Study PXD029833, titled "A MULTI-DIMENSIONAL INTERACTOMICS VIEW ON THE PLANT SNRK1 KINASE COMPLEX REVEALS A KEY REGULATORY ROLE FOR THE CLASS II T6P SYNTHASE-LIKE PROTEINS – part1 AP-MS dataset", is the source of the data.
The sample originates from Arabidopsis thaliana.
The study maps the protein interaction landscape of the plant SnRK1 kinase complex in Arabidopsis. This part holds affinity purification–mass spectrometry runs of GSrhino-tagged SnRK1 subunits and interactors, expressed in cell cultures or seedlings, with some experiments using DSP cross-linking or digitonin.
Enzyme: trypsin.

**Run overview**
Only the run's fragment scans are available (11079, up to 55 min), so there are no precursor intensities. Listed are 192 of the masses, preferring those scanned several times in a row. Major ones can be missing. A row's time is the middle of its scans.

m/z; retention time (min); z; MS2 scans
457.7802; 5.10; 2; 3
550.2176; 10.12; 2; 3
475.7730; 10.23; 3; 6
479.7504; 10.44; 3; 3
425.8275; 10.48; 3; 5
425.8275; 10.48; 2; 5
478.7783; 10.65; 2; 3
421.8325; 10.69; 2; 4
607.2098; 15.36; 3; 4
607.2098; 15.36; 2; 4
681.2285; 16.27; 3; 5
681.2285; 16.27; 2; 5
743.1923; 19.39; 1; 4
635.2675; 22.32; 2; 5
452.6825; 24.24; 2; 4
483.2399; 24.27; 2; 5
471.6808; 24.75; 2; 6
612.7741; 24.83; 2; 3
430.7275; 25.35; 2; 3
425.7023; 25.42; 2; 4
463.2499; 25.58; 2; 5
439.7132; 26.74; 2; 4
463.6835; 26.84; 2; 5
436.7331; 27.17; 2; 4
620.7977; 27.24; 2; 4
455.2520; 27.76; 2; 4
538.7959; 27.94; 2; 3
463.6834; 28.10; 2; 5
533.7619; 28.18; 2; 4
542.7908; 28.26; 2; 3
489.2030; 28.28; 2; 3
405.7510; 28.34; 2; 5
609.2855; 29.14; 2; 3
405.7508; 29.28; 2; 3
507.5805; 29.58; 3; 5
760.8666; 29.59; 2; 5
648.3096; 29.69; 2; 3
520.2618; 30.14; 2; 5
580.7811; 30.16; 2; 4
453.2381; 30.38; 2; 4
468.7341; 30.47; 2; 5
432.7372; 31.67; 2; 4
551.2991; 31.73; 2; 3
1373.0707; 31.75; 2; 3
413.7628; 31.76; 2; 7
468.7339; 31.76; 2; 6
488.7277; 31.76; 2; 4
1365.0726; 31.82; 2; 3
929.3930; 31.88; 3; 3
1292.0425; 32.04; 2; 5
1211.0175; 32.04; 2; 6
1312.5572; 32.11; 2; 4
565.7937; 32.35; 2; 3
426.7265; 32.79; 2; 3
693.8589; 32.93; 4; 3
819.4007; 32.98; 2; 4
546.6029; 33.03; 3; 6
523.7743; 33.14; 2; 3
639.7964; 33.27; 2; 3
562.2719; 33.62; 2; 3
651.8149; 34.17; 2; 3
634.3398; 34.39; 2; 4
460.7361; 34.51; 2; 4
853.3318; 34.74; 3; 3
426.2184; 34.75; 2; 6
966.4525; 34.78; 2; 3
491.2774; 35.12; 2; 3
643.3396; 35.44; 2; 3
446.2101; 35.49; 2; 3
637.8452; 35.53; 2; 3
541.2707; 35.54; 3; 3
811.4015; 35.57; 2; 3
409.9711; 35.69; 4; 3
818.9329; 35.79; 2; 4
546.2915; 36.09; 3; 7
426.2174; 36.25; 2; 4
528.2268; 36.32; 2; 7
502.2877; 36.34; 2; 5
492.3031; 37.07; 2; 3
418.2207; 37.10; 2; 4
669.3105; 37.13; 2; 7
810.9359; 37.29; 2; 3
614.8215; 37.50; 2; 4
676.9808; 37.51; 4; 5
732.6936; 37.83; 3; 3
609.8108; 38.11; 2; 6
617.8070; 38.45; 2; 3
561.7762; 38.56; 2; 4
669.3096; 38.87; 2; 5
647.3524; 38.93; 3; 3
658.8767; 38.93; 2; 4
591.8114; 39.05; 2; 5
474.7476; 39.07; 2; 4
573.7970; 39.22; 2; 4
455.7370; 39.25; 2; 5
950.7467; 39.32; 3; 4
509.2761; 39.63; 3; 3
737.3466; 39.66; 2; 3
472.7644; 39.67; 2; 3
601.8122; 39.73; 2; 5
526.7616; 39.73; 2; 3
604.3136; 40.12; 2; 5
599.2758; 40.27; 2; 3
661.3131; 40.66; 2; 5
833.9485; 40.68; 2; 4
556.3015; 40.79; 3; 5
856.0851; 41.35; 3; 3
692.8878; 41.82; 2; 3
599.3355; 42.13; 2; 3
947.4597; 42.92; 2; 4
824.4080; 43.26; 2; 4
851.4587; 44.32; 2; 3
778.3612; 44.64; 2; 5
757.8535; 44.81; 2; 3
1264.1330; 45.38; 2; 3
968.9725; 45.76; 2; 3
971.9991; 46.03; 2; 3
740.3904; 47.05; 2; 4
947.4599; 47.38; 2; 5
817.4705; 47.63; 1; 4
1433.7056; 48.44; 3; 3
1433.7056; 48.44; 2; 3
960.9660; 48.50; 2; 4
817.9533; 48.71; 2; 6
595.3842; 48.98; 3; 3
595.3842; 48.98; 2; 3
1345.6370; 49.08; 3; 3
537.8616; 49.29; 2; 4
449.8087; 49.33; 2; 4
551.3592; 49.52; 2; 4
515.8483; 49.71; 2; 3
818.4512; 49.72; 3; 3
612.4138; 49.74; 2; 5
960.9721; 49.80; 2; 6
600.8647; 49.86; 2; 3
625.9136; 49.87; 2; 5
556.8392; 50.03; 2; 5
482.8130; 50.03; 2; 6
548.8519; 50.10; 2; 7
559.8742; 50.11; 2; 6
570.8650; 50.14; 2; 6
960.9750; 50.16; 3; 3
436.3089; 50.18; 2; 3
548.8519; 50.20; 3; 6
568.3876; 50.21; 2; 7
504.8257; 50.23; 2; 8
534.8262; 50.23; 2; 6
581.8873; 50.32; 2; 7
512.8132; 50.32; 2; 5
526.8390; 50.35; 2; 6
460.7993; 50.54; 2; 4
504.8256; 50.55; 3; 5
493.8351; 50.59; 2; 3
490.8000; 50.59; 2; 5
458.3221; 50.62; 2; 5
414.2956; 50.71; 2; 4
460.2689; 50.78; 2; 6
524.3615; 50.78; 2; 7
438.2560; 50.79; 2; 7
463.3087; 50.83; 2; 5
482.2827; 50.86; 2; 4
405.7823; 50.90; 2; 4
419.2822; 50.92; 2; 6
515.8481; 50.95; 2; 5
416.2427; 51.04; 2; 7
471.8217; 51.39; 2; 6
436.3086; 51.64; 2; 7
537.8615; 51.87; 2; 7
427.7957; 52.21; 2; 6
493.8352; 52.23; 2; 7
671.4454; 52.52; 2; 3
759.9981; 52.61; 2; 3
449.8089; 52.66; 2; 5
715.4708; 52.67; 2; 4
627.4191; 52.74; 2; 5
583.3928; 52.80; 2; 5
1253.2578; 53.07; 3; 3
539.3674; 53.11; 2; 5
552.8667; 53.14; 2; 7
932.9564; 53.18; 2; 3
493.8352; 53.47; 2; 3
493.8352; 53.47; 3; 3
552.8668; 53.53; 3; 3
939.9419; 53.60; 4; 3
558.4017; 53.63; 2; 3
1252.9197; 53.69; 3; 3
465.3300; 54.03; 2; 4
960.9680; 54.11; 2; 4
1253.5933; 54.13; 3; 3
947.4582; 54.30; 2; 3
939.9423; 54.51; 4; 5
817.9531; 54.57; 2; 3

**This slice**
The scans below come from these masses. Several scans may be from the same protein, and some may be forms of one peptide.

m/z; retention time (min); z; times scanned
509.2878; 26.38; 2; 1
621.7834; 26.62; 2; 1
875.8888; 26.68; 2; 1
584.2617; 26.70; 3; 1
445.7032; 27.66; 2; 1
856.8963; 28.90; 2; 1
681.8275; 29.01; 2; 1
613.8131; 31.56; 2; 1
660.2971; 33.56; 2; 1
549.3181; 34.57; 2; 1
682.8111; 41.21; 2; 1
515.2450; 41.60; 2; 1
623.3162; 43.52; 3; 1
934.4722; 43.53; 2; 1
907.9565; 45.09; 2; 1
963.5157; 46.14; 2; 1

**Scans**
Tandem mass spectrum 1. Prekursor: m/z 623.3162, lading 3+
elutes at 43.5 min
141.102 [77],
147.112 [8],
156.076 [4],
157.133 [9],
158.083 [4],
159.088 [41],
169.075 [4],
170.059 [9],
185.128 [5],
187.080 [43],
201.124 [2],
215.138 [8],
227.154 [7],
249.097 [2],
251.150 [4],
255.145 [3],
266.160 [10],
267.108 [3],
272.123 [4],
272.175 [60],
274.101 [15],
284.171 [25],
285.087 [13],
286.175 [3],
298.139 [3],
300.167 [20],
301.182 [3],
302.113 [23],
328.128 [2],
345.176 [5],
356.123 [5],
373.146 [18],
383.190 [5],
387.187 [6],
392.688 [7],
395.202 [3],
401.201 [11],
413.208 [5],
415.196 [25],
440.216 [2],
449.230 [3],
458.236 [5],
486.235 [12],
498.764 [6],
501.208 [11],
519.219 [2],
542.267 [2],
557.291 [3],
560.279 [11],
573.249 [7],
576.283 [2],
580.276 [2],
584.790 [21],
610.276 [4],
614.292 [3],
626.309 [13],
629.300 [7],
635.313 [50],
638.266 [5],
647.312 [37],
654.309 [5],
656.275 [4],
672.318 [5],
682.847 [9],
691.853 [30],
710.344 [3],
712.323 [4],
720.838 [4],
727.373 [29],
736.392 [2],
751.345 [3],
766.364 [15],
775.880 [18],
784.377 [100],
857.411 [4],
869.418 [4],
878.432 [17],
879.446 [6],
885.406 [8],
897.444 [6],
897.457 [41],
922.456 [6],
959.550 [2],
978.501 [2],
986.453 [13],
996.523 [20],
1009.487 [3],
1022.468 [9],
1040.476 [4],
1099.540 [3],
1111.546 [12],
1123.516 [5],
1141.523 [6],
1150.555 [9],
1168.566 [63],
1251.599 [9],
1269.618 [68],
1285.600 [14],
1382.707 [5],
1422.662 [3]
ID: LWDALTGDVLHSFEHK
P(correct): 99%
Identified fragments:
- 147.112: y1
- 157.133: internal AL-CO
- 185.128: internal AL
- 215.138: internal LT
- 249.097: internal EH-H2O
- 251.150: internal LH
- 266.160: y2-H2O
- 267.108: internal EH
- 272.123: internal GDV
- 272.175: a2
- 274.101: internal TGD
- 284.171: y2
- 286.175: internal ALT
- 300.167: b2
- 302.113: internal WD
- 373.146: internal WDA
- 387.187: internal LTGD
- 392.688: y6++
- 395.202: y3-H2O
- 401.201: internal DALT
- 413.208: y3
- 415.196: b3
- 449.230: y7++
- 458.236: a4
- 486.235: b4
- 498.764: y8++
- 501.208: internal HSFE
- 542.267: y4-H2O
- 560.279: y4
- 584.790: y10++
- 626.309: y11-H2O++
- 629.300: y5-H2O
- 635.313: y11++
- 647.312: y5
- 682.847: y12-H2O++
- 691.853: y12++
- 727.373: y13++
- 766.364: y6-H2O
- 775.880: y14-H2O++
- 784.377: y6
- 869.418: y15-NH3++
- 879.446: y7-H2O
- 897.457: y7
- 996.523: y8
- 1111.546: y9
- 1150.555: y10-H2O
- 1168.566: y10
- 1251.599: y11-H2O
- 1269.618: y11
- 1382.707: y12

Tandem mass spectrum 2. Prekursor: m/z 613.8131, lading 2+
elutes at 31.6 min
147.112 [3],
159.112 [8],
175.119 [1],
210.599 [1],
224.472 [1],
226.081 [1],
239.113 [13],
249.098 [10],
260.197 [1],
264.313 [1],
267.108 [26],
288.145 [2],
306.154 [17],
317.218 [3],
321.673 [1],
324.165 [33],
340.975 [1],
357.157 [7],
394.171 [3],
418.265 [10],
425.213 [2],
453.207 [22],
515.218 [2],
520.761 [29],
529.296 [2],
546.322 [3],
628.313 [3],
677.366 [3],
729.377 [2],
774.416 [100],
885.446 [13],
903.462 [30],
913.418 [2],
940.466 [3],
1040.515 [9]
ID: SVHEPMQTGLK
P(correct): 99%
Identified fragments:
- 147.112: y1
- 159.112: a2
- 239.113: internal HE-CO
- 249.098: internal HE-H2O
- 260.197: y2
- 267.108: internal HE
- 306.154: b3-H2O
- 317.218: y3
- 324.165: b3
- 357.157: internal PMQ
- 418.265: y4
- 425.213: a4
- 453.207: b4
- 520.761: y9++
- 529.296: y5-NH3
- 546.322: y5
- 628.313: internal PMQTGL
- 677.366: y6
- 774.416: y7
- 885.446: y8-H2O
- 903.462: y8
- 1040.515: y9

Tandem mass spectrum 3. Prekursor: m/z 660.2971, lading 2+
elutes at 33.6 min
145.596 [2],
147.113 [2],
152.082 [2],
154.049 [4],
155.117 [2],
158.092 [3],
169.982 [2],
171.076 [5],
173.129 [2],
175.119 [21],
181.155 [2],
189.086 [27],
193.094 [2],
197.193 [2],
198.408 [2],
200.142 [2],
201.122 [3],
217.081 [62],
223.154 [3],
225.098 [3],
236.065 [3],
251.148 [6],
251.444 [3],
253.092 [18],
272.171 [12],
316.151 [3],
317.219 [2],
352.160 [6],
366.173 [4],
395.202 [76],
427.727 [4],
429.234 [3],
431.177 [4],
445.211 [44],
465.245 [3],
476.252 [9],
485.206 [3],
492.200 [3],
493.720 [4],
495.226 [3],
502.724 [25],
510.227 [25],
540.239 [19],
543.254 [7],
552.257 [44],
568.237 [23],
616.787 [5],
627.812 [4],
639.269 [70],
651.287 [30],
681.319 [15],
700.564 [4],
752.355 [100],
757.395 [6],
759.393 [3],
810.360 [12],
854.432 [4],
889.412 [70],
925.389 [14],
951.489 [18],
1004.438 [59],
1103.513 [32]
ID: SEVDHLEDGYR
P(correct): 99%
Identified fragments:
- 158.092: y1-NH3
- 175.119: y1
- 189.086: a2
- 217.081: b2
- 223.154: internal HL-CO
- 225.098: internal DH-CO
- 251.148: internal HL
- 253.092: internal DH
- 316.151: b3
- 352.160: internal VDH
- 366.173: internal DHL
- 395.202: y3
- 431.177: b4
- 445.211: y7++
- 465.245: internal VDHL
- 493.720: y8-H2O++
- 502.724: y8++
- 510.227: y4
- 540.239: a5
- 543.254: y9-H2O++
- 552.257: y9++
- 568.237: b5
- 616.787: y10++
- 639.269: y5
- 651.287: prec-H2O++
- 681.319: b6
- 752.355: y6
- 810.360: b7
- 889.412: y7
- 925.389: b8
- 1004.438: y8
- 1103.513: y9

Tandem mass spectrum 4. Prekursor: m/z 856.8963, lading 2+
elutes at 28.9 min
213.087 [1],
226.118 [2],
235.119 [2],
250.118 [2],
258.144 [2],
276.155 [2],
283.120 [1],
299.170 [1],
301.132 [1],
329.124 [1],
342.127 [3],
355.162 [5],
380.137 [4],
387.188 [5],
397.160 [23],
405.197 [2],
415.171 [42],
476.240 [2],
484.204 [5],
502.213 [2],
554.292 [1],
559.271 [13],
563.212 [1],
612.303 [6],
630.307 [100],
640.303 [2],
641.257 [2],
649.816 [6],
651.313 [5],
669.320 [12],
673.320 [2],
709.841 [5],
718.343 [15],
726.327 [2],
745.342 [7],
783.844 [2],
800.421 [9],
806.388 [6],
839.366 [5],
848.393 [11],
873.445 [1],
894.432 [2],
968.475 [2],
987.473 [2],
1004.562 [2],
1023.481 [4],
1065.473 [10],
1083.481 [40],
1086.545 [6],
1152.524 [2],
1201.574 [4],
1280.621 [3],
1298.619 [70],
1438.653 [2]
ID: NYHPDVNKDPGAEEK
P(correct): 99%
Identified fragments:
- 213.087: internal PD
- 226.118: internal PGA
- 235.119: internal HP
- 250.118: a2
- 258.144: y2-H2O
- 276.155: y2
- 301.132: internal YH
- 355.162: internal PGAE
- 387.188: y3-H2O
- 397.160: b3-H2O
- 405.197: y3
- 415.171: b3
- 476.240: y4
- 484.204: internal PGAEE
- 554.292: internal PDVNK
- 612.303: y6-H2O
- 630.307: y6
- 649.816: y12++
- 669.320: internal PDVNKD
- 709.841: y13-NH3++
- 718.343: y13++
- 726.327: b6
- 745.342: y7
- 783.844: b14++
- 848.393: prec-NH3++
- 873.445: y8
- 968.475: b8
- 987.473: y9
- 1065.473: b9-H2O
- 1083.481: b9
- 1086.545: y10
- 1201.574: y11
- 1280.621: y12-H2O
- 1298.619: y12

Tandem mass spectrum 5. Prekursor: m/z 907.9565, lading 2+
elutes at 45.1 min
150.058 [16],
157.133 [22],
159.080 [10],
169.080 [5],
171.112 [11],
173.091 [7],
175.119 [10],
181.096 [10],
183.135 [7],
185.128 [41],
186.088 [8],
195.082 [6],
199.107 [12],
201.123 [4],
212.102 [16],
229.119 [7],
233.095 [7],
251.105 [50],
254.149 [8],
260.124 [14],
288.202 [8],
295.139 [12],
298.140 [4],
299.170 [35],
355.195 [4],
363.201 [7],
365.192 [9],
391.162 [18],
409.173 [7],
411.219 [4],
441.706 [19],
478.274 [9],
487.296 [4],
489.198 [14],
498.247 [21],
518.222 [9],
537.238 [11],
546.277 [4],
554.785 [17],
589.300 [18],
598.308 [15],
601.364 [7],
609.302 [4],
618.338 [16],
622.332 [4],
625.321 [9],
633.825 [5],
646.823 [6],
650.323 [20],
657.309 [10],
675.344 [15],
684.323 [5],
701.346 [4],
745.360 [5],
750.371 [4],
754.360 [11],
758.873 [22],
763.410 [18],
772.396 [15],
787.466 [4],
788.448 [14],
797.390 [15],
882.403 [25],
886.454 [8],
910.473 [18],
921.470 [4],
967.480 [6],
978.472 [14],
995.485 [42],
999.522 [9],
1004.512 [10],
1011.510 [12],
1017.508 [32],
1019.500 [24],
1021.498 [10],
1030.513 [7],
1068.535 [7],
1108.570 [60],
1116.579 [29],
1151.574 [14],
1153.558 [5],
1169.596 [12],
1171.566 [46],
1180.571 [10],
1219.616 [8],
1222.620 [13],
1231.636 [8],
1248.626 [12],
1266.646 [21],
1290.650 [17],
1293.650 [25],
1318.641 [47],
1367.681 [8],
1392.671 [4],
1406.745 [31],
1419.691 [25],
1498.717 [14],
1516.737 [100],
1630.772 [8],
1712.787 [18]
ID: LANPTFGDLNHLISATM
P(correct): 99%
Identified fragments:
- 150.058: y1
- 157.133: a2
- 185.128: b2
- 233.095: y2-H2O
- 251.105: y2
- 260.124: internal SAT
- 299.170: b3
- 365.192: internal LNH
- 391.162: y4-H2O
- 409.173: y4
- 478.274: internal LNHL
- 518.222: internal PTFGD
- 701.346: y13-H2O++
- 758.873: y14++
- 772.396: y7
- 999.522: y9
- 1153.558: y11-H2O
- 1171.566: y11
- 1180.571: b11
- 1293.650: b12
- 1318.641: y12
- 1406.745: b13
- 1419.691: y13
- 1498.717: y14-H2O
- 1516.737: y14
- 1630.772: y15

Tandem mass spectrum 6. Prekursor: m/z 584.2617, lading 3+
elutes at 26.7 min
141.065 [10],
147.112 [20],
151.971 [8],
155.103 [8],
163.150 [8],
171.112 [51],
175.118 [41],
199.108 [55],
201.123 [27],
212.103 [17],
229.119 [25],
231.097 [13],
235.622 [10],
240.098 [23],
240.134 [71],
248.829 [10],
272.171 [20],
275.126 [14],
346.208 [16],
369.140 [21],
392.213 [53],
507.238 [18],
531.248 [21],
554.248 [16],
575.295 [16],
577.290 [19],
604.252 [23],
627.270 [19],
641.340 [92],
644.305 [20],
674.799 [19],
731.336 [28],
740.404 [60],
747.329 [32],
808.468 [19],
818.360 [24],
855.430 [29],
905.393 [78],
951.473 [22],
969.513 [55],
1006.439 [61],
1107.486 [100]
ID: GTVEEQTTSSSHDTGSK
P(correct): 99%
Identified fragments:
- 141.065: b2-H2O
- 147.112: y1
- 201.123: internal TV
- 229.119: internal VE
- 240.134: b3-H2O
- 392.213: y4
- 507.238: y5
- 554.248: y11++
- 644.305: y6
- 731.336: y7
- 747.329: y14++
- 818.360: y8
- 905.393: y9
- 1006.439: y10
- 1107.486: b11

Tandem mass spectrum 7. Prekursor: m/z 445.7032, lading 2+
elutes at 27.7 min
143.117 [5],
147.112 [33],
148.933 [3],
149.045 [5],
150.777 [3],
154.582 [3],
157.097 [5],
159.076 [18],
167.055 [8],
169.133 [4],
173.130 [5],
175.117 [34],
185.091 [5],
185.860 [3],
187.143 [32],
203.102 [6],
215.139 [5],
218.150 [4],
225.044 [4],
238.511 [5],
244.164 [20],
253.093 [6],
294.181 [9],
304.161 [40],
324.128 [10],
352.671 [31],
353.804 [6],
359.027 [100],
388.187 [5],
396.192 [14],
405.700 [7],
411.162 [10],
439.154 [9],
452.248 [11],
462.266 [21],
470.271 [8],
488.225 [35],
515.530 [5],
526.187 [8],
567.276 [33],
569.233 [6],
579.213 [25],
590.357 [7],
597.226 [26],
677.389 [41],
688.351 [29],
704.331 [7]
ID: DAHDSAFK
P(correct): 99%
Identified fragments:
- 147.112: y1
- 159.076: a2
- 294.181: y2
- 324.128: b3
- 352.671: y6++
- 388.187: y7++
- 411.162: a4
- 439.154: b4
- 452.248: y4
- 526.187: b5
- 567.276: y5
- 569.233: a6
- 579.213: b6-H2O
- 597.226: b6
- 704.331: y6

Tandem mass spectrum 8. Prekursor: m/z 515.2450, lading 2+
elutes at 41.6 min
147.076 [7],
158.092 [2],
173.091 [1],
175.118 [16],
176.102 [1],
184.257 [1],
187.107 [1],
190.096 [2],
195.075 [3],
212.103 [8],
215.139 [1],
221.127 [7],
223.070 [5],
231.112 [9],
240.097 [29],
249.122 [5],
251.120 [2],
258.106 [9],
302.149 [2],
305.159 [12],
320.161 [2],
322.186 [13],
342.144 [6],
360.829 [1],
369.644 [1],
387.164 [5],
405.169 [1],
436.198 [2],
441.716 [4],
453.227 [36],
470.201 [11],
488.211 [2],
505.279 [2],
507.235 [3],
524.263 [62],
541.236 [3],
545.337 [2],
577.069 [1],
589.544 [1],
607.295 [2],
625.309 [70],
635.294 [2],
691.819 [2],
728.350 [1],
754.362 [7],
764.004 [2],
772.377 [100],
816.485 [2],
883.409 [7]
ID: EQFTAMFR
P(correct): 99%
Identified fragments:
- 158.092: y1-NH3
- 173.091: internal TA
- 175.118: y1
- 221.127: internal FT-CO
- 231.112: internal FT-H2O
- 240.097: b2-H2O
- 249.122: internal FT
- 258.106: b2
- 302.149: internal FTA-H2O
- 305.159: y2-NH3
- 320.161: internal FTA
- 322.186: y2
- 387.164: b3-H2O
- 436.198: y3-NH3
- 441.716: y7-H2O++
- 453.227: y3
- 488.211: b4-H2O
- 507.235: y4-NH3
- 524.263: y4
- 607.295: y5-H2O
- 625.309: y5
- 754.362: y6-H2O
- 772.377: y6
- 883.409: y7-NH3

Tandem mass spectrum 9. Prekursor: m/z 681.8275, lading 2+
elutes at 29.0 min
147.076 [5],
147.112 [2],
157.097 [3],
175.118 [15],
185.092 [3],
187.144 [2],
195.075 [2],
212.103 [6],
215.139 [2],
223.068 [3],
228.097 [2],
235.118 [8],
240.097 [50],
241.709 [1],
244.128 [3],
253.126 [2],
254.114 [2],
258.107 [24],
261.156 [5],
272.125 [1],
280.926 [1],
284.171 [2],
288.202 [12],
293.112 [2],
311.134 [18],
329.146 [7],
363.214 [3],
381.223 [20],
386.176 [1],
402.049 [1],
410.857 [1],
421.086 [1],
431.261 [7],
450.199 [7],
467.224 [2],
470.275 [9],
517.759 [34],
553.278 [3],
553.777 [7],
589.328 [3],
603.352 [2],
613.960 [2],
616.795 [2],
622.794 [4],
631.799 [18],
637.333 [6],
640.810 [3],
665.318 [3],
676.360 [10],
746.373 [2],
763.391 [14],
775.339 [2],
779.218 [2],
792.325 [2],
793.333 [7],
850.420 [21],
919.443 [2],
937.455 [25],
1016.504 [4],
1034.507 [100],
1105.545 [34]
ID: EQAPSSSSASGLNK
P(correct): 99%
Identified fragments:
- 147.112: y1
- 157.097: internal PS-CO
- 185.092: internal PS
- 240.097: b2-H2O
- 244.128: y2-NH3
- 254.114: internal PSS-H2O
- 258.107: b2
- 261.156: y2
- 272.125: internal PSS
- 311.134: b3-H2O
- 329.146: b3
- 431.261: y4
- 517.759: y11++
- 553.278: y12++
- 589.328: y6
- 676.360: y7
- 746.373: y8-NH3
- 763.391: y8
- 850.420: y9
- 919.443: y10-H2O
- 937.455: y10
- 1016.504: y11-H2O
- 1034.507: y11
- 1105.545: y12

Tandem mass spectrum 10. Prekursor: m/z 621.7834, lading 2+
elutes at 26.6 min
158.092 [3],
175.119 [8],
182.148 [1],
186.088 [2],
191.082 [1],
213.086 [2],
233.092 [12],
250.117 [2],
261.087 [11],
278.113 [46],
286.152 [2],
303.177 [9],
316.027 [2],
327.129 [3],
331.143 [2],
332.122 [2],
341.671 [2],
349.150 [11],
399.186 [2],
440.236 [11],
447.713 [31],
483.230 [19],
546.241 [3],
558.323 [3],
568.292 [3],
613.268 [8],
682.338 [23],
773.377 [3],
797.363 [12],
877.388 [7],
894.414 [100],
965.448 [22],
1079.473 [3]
ID: YNAPDNQHQR
P(correct): 99%
Identified fragments:
- 158.092: y1-NH3
- 175.119: y1
- 186.088: internal NA
- 213.086: internal PD
- 250.117: a2
- 261.087: b2-NH3
- 278.113: b2
- 286.152: y2-NH3
- 303.177: y2
- 327.129: internal PDN
- 331.143: b3-H2O
- 332.122: b3-NH3
- 341.671: y5++
- 349.150: b3
- 399.186: y6++
- 440.236: y3
- 447.713: y7++
- 483.230: y8++
- 568.292: y4
- 613.268: prec-NH3++
- 682.338: y5
- 797.363: y6
- 877.388: y7-NH3
- 894.414: y7
- 965.448: y8

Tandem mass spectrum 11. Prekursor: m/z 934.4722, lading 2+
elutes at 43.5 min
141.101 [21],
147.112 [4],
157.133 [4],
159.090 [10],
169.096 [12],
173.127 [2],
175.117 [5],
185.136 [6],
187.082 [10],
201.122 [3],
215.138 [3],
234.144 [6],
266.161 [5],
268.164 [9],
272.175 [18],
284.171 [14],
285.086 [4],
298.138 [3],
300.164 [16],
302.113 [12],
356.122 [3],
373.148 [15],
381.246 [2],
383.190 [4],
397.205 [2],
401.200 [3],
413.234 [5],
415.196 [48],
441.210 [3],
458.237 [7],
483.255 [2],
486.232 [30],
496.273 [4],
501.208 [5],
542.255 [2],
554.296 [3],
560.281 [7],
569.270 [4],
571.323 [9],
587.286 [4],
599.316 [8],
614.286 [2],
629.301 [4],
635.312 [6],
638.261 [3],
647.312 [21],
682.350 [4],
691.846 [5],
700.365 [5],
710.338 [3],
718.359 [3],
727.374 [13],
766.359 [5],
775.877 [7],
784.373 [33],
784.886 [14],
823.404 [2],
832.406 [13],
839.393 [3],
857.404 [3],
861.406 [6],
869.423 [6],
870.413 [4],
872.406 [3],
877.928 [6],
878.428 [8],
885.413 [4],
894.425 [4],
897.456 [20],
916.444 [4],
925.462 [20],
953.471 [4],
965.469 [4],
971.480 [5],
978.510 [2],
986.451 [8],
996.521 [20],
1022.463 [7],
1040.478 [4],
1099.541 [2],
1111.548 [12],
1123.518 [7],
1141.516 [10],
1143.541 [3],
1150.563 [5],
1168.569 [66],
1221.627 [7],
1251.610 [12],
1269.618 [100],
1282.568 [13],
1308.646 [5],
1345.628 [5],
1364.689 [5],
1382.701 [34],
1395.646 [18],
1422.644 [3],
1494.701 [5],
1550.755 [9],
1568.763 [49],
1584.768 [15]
The same neutral mass as scan 1, at another charge and at about the same time. Shared peaks include that scan's y7, y8, y9, y10, y11, y11++, y12 and y13++.
ID: LWDALTGDVLHSFEHK
P(correct): 99%
Identified fragments:
- 147.112: y1
- 159.090: immonium W
- 215.138: internal LT
- 266.161: y2-H2O
- 272.175: a2
- 284.171: y2
- 302.113: internal WD
- 373.148: internal WDA
- 401.200: internal DALT
- 415.196: b3
- 458.237: a4
- 486.232: b4
- 501.208: internal HSFE
- 560.281: y4
- 571.323: a5
- 599.316: b5
- 629.301: y5-H2O
- 635.312: y11++
- 647.312: y5
- 682.350: b6-H2O
- 700.365: b6
- 727.374: y13++
- 766.359: y6-H2O
- 775.877: y14-H2O++
- 784.373: y6
- 784.886: y14++
- 861.406: b15++
- 872.406: b8
- 877.928: y15++
- 878.428: y15++ isotope
- 897.456: y7
- 925.462: prec-H2O++
- 953.471: b9-H2O
- 971.480: b9
- 978.510: y8-H2O
- 996.521: y8
- 1111.548: y9
- 1150.563: y10-H2O
- 1168.569: y10
- 1221.627: b11
- 1251.610: y11-H2O
- 1269.618: y11
- 1308.646: b12
- 1364.689: y12-H2O
- 1382.701: y12
- 1550.755: y14-H2O
- 1568.763: y14
- 1584.768: b14

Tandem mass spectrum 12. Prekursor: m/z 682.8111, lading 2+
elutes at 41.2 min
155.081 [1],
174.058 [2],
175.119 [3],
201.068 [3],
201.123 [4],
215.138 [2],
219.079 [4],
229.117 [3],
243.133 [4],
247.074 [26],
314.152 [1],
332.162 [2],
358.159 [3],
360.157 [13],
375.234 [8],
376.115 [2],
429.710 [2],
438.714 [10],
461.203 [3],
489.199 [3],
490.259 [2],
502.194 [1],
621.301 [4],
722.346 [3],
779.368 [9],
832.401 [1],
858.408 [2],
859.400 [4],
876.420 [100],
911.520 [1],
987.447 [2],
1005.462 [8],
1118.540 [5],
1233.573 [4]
ID: MDLEPGTMDSLR
P(correct): 50%
Next best: MDLEPGTMDSIR - 50%
Leucine and isoleucine cannot be told apart here.
Identified fragments (top candidate):
- 155.081: internal PG
- 175.119: y1
- 201.123: internal SL
- 215.138: internal LE-CO
- 219.079: a2
- 229.117: internal DL
- 243.133: internal LE
- 247.074: b2
- 332.162: a3
- 358.159: internal DLE
- 360.157: b3
- 375.234: y3
- 429.710: y8-H2O++
- 438.714: y8++
- 461.203: a4
- 489.199: b4
- 490.259: y4
- 502.194: internal PGTMD
- 621.301: y5
- 722.346: y6
- 779.368: y7
- 858.408: y8-H2O
- 859.400: y8-NH3
- 876.420: y8
- 987.447: y9-H2O
- 1005.462: y9
- 1118.540: y10
- 1233.573: y11

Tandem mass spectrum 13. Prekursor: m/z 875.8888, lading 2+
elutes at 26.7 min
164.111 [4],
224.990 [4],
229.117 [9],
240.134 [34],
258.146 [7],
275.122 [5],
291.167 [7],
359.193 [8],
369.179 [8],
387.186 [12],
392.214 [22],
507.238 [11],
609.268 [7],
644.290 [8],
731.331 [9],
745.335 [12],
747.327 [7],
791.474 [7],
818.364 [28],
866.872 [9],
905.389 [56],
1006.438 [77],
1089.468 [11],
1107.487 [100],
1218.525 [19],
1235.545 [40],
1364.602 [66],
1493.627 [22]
The same neutral mass as scan 6, at another charge and at about the same time. Shared peaks include that scan's b11, y4, y5, y7, y8, y9, y10 and y14++.
ID: GTVEEQTTSSSHDTGSK
P(correct): 99%
Identified fragments:
- 229.117: internal VE
- 240.134: b3-H2O
- 258.146: b3
- 291.167: y3
- 359.193: a4
- 369.179: b4-H2O
- 387.186: b4
- 392.214: y4
- 507.238: y5
- 609.268: y12-H2O++
- 644.290: b6
- 731.331: y7
- 745.335: b7
- 747.327: y14++
- 818.364: y8
- 866.872: prec-H2O++
- 905.389: y9
- 1006.438: y10
- 1089.468: b11-H2O
- 1107.487: b11
- 1218.525: y12-NH3
- 1235.545: y12
- 1364.602: y13
- 1493.627: y14

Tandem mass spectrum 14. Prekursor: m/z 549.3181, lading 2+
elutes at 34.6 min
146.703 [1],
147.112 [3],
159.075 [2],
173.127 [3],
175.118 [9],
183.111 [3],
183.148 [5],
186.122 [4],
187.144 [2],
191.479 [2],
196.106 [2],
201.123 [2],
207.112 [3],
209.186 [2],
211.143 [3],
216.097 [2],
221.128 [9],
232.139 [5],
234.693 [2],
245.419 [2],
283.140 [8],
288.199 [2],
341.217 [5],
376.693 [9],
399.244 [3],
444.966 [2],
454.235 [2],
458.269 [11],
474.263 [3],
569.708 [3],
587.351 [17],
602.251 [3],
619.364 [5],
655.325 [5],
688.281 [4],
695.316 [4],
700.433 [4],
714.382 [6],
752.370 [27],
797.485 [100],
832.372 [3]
ID: DGKPIIIEGR
P(correct): 99%
Identified fragments:
- 175.118: y1
- 183.148: internal PI-CO
- 186.122: internal GK
- 211.143: internal PI
- 232.139: y2
- 283.140: b3-H2O
- 399.244: y7++
- 474.263: y4
- 587.351: y5
- 700.433: y6
- 797.485: y7

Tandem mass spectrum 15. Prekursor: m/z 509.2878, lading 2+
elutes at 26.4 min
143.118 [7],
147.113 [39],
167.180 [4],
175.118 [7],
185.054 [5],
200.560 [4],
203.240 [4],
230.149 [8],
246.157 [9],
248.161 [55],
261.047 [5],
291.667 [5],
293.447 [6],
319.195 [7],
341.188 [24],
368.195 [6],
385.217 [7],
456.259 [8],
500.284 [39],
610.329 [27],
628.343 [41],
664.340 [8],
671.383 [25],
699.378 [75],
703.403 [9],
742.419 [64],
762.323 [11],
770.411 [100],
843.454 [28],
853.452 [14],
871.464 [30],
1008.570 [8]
ID: RVEAATAATK
P(correct): 99%
Identified fragments:
- 147.113: y1
- 230.149: y2-H2O
- 248.161: y2
- 319.195: y3
- 341.188: b7-H2O++
- 368.195: b3-NH3
- 385.217: b3
- 456.259: b4
- 500.284: prec-H2O++
- 610.329: b6-H2O
- 628.343: b6
- 671.383: a7
- 699.378: b7
- 742.419: a8
- 770.411: b8
- 843.454: y9-H2O
- 853.452: b9-H2O
- 871.464: b9

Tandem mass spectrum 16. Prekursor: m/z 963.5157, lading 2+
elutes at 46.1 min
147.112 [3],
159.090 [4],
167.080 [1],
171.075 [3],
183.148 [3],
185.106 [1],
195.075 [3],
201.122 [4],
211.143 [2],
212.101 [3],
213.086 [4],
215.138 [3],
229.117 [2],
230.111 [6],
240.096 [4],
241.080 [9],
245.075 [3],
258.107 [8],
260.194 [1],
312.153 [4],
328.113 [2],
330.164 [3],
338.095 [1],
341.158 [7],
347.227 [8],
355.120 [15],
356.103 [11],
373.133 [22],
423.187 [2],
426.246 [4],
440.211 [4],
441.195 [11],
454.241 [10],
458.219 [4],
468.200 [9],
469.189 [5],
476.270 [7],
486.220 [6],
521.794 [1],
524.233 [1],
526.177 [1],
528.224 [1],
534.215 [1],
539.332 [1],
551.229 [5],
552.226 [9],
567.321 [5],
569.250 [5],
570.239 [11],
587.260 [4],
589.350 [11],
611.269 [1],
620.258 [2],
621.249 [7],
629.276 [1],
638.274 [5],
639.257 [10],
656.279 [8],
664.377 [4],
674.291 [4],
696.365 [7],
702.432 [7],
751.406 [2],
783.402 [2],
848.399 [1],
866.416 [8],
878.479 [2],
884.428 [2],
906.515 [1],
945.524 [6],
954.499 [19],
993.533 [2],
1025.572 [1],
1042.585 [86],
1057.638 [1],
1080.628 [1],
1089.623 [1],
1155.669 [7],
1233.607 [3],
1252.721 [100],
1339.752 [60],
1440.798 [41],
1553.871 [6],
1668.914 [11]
ID: QEDLTSPLPGWIIESLK
P(correct): 99%
Identified fragments:
- 147.112: y1
- 159.090: immonium W
- 183.148: internal PL-CO
- 201.122: internal SL
- 211.143: internal PL
- 215.138: internal LT
- 229.117: internal DL
- 230.111: a2
- 240.096: b2-H2O
- 241.080: b2-NH3
- 245.075: internal ED
- 258.107: b2
- 260.194: y2
- 312.153: internal DLT-H2O
- 330.164: internal DLT
- 341.158: internal PGW
- 347.227: y3
- 355.120: b3-H2O
- 356.103: b3-NH3
- 373.133: b3
- 454.241: internal LPGW
- 458.219: a4
- 468.200: b4-H2O
- 469.189: b4-NH3
- 476.270: y4
- 486.220: b4
- 521.794: y9++
- 567.321: internal PGWII
- 569.250: b5-H2O
- 570.239: b5-NH3
- 587.260: b5
- 589.350: y5
- 656.279: b6-H2O
- 664.377: internal PLPGWI
- 674.291: b6
- 696.365: internal PGWIIE
- 702.432: y6
- 866.416: b8-H2O
- 884.428: b8
- 945.524: y8
- 954.499: prec-H2O++
- 1042.585: y9
- 1155.669: y10
- 1252.721: y11
- 1339.752: y12
- 1440.798: y13
- 1553.871: y14
- 1668.914: y15

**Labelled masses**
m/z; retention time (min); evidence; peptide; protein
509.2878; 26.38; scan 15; RVEAATAATK; SWO1
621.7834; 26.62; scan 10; YNAPDNQHQR; hypothetical protein (A0A654E8D7)
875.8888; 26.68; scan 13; GTVEEQTTSSSHDTGSK; SWO1
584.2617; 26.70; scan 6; GTVEEQTTSSSHDTGSK; SWO1
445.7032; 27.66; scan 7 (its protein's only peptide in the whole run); DAHDSAFK; Transmembrane protein (A0A178VR57) (rests on one peptide)
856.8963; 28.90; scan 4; NYHPDVNKDPGAEEK; DJA6
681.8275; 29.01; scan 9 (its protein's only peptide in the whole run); EQAPSSSSASGLNK; Uncharacterized protein (A0A5S9XMU9) (rests on one peptide)
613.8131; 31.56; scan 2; SVHEPMQTGLK; ATPA
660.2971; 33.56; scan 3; SEVDHLEDGYR; WRKY23 (or a close relative)
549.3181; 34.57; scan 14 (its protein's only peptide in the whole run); DGKPIIIEGR; MCI2.1 (rests on one peptide)
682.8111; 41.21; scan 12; MDLEPGTMDSLR (I or L uncertain); TUBB4 (or a close relative)
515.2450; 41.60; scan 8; EQFTAMFR; TUBB4 (or a close relative)
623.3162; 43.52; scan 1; LWDALTGDVLHSFEHK; Serine-threonine kinase receptor-associated protein (Q9SSS7)
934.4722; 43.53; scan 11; LWDALTGDVLHSFEHK; Serine-threonine kinase receptor-associated protein (Q9SSS7)
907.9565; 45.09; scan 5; LANPTFGDLNHLISATM; TUBB4 (or a close relative)
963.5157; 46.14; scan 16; QEDLTSPLPGWIIESLK; ATHA2-1

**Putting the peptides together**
- Scans 5, 8 and 12: 3 peptides of Tubulin beta-4 chain (TUBB4, P24636). These scans cover residues 66-77, 217-233 and 383-390 of its 444 residues. Each could also come from a close relative.
- Scans 6, 13 and 15: 2 peptides of Protein SWOLLEN 1 (SWO1, F4JP43). These scans cover residues 1416-1425 and 1939-1955 of its 2037 residues.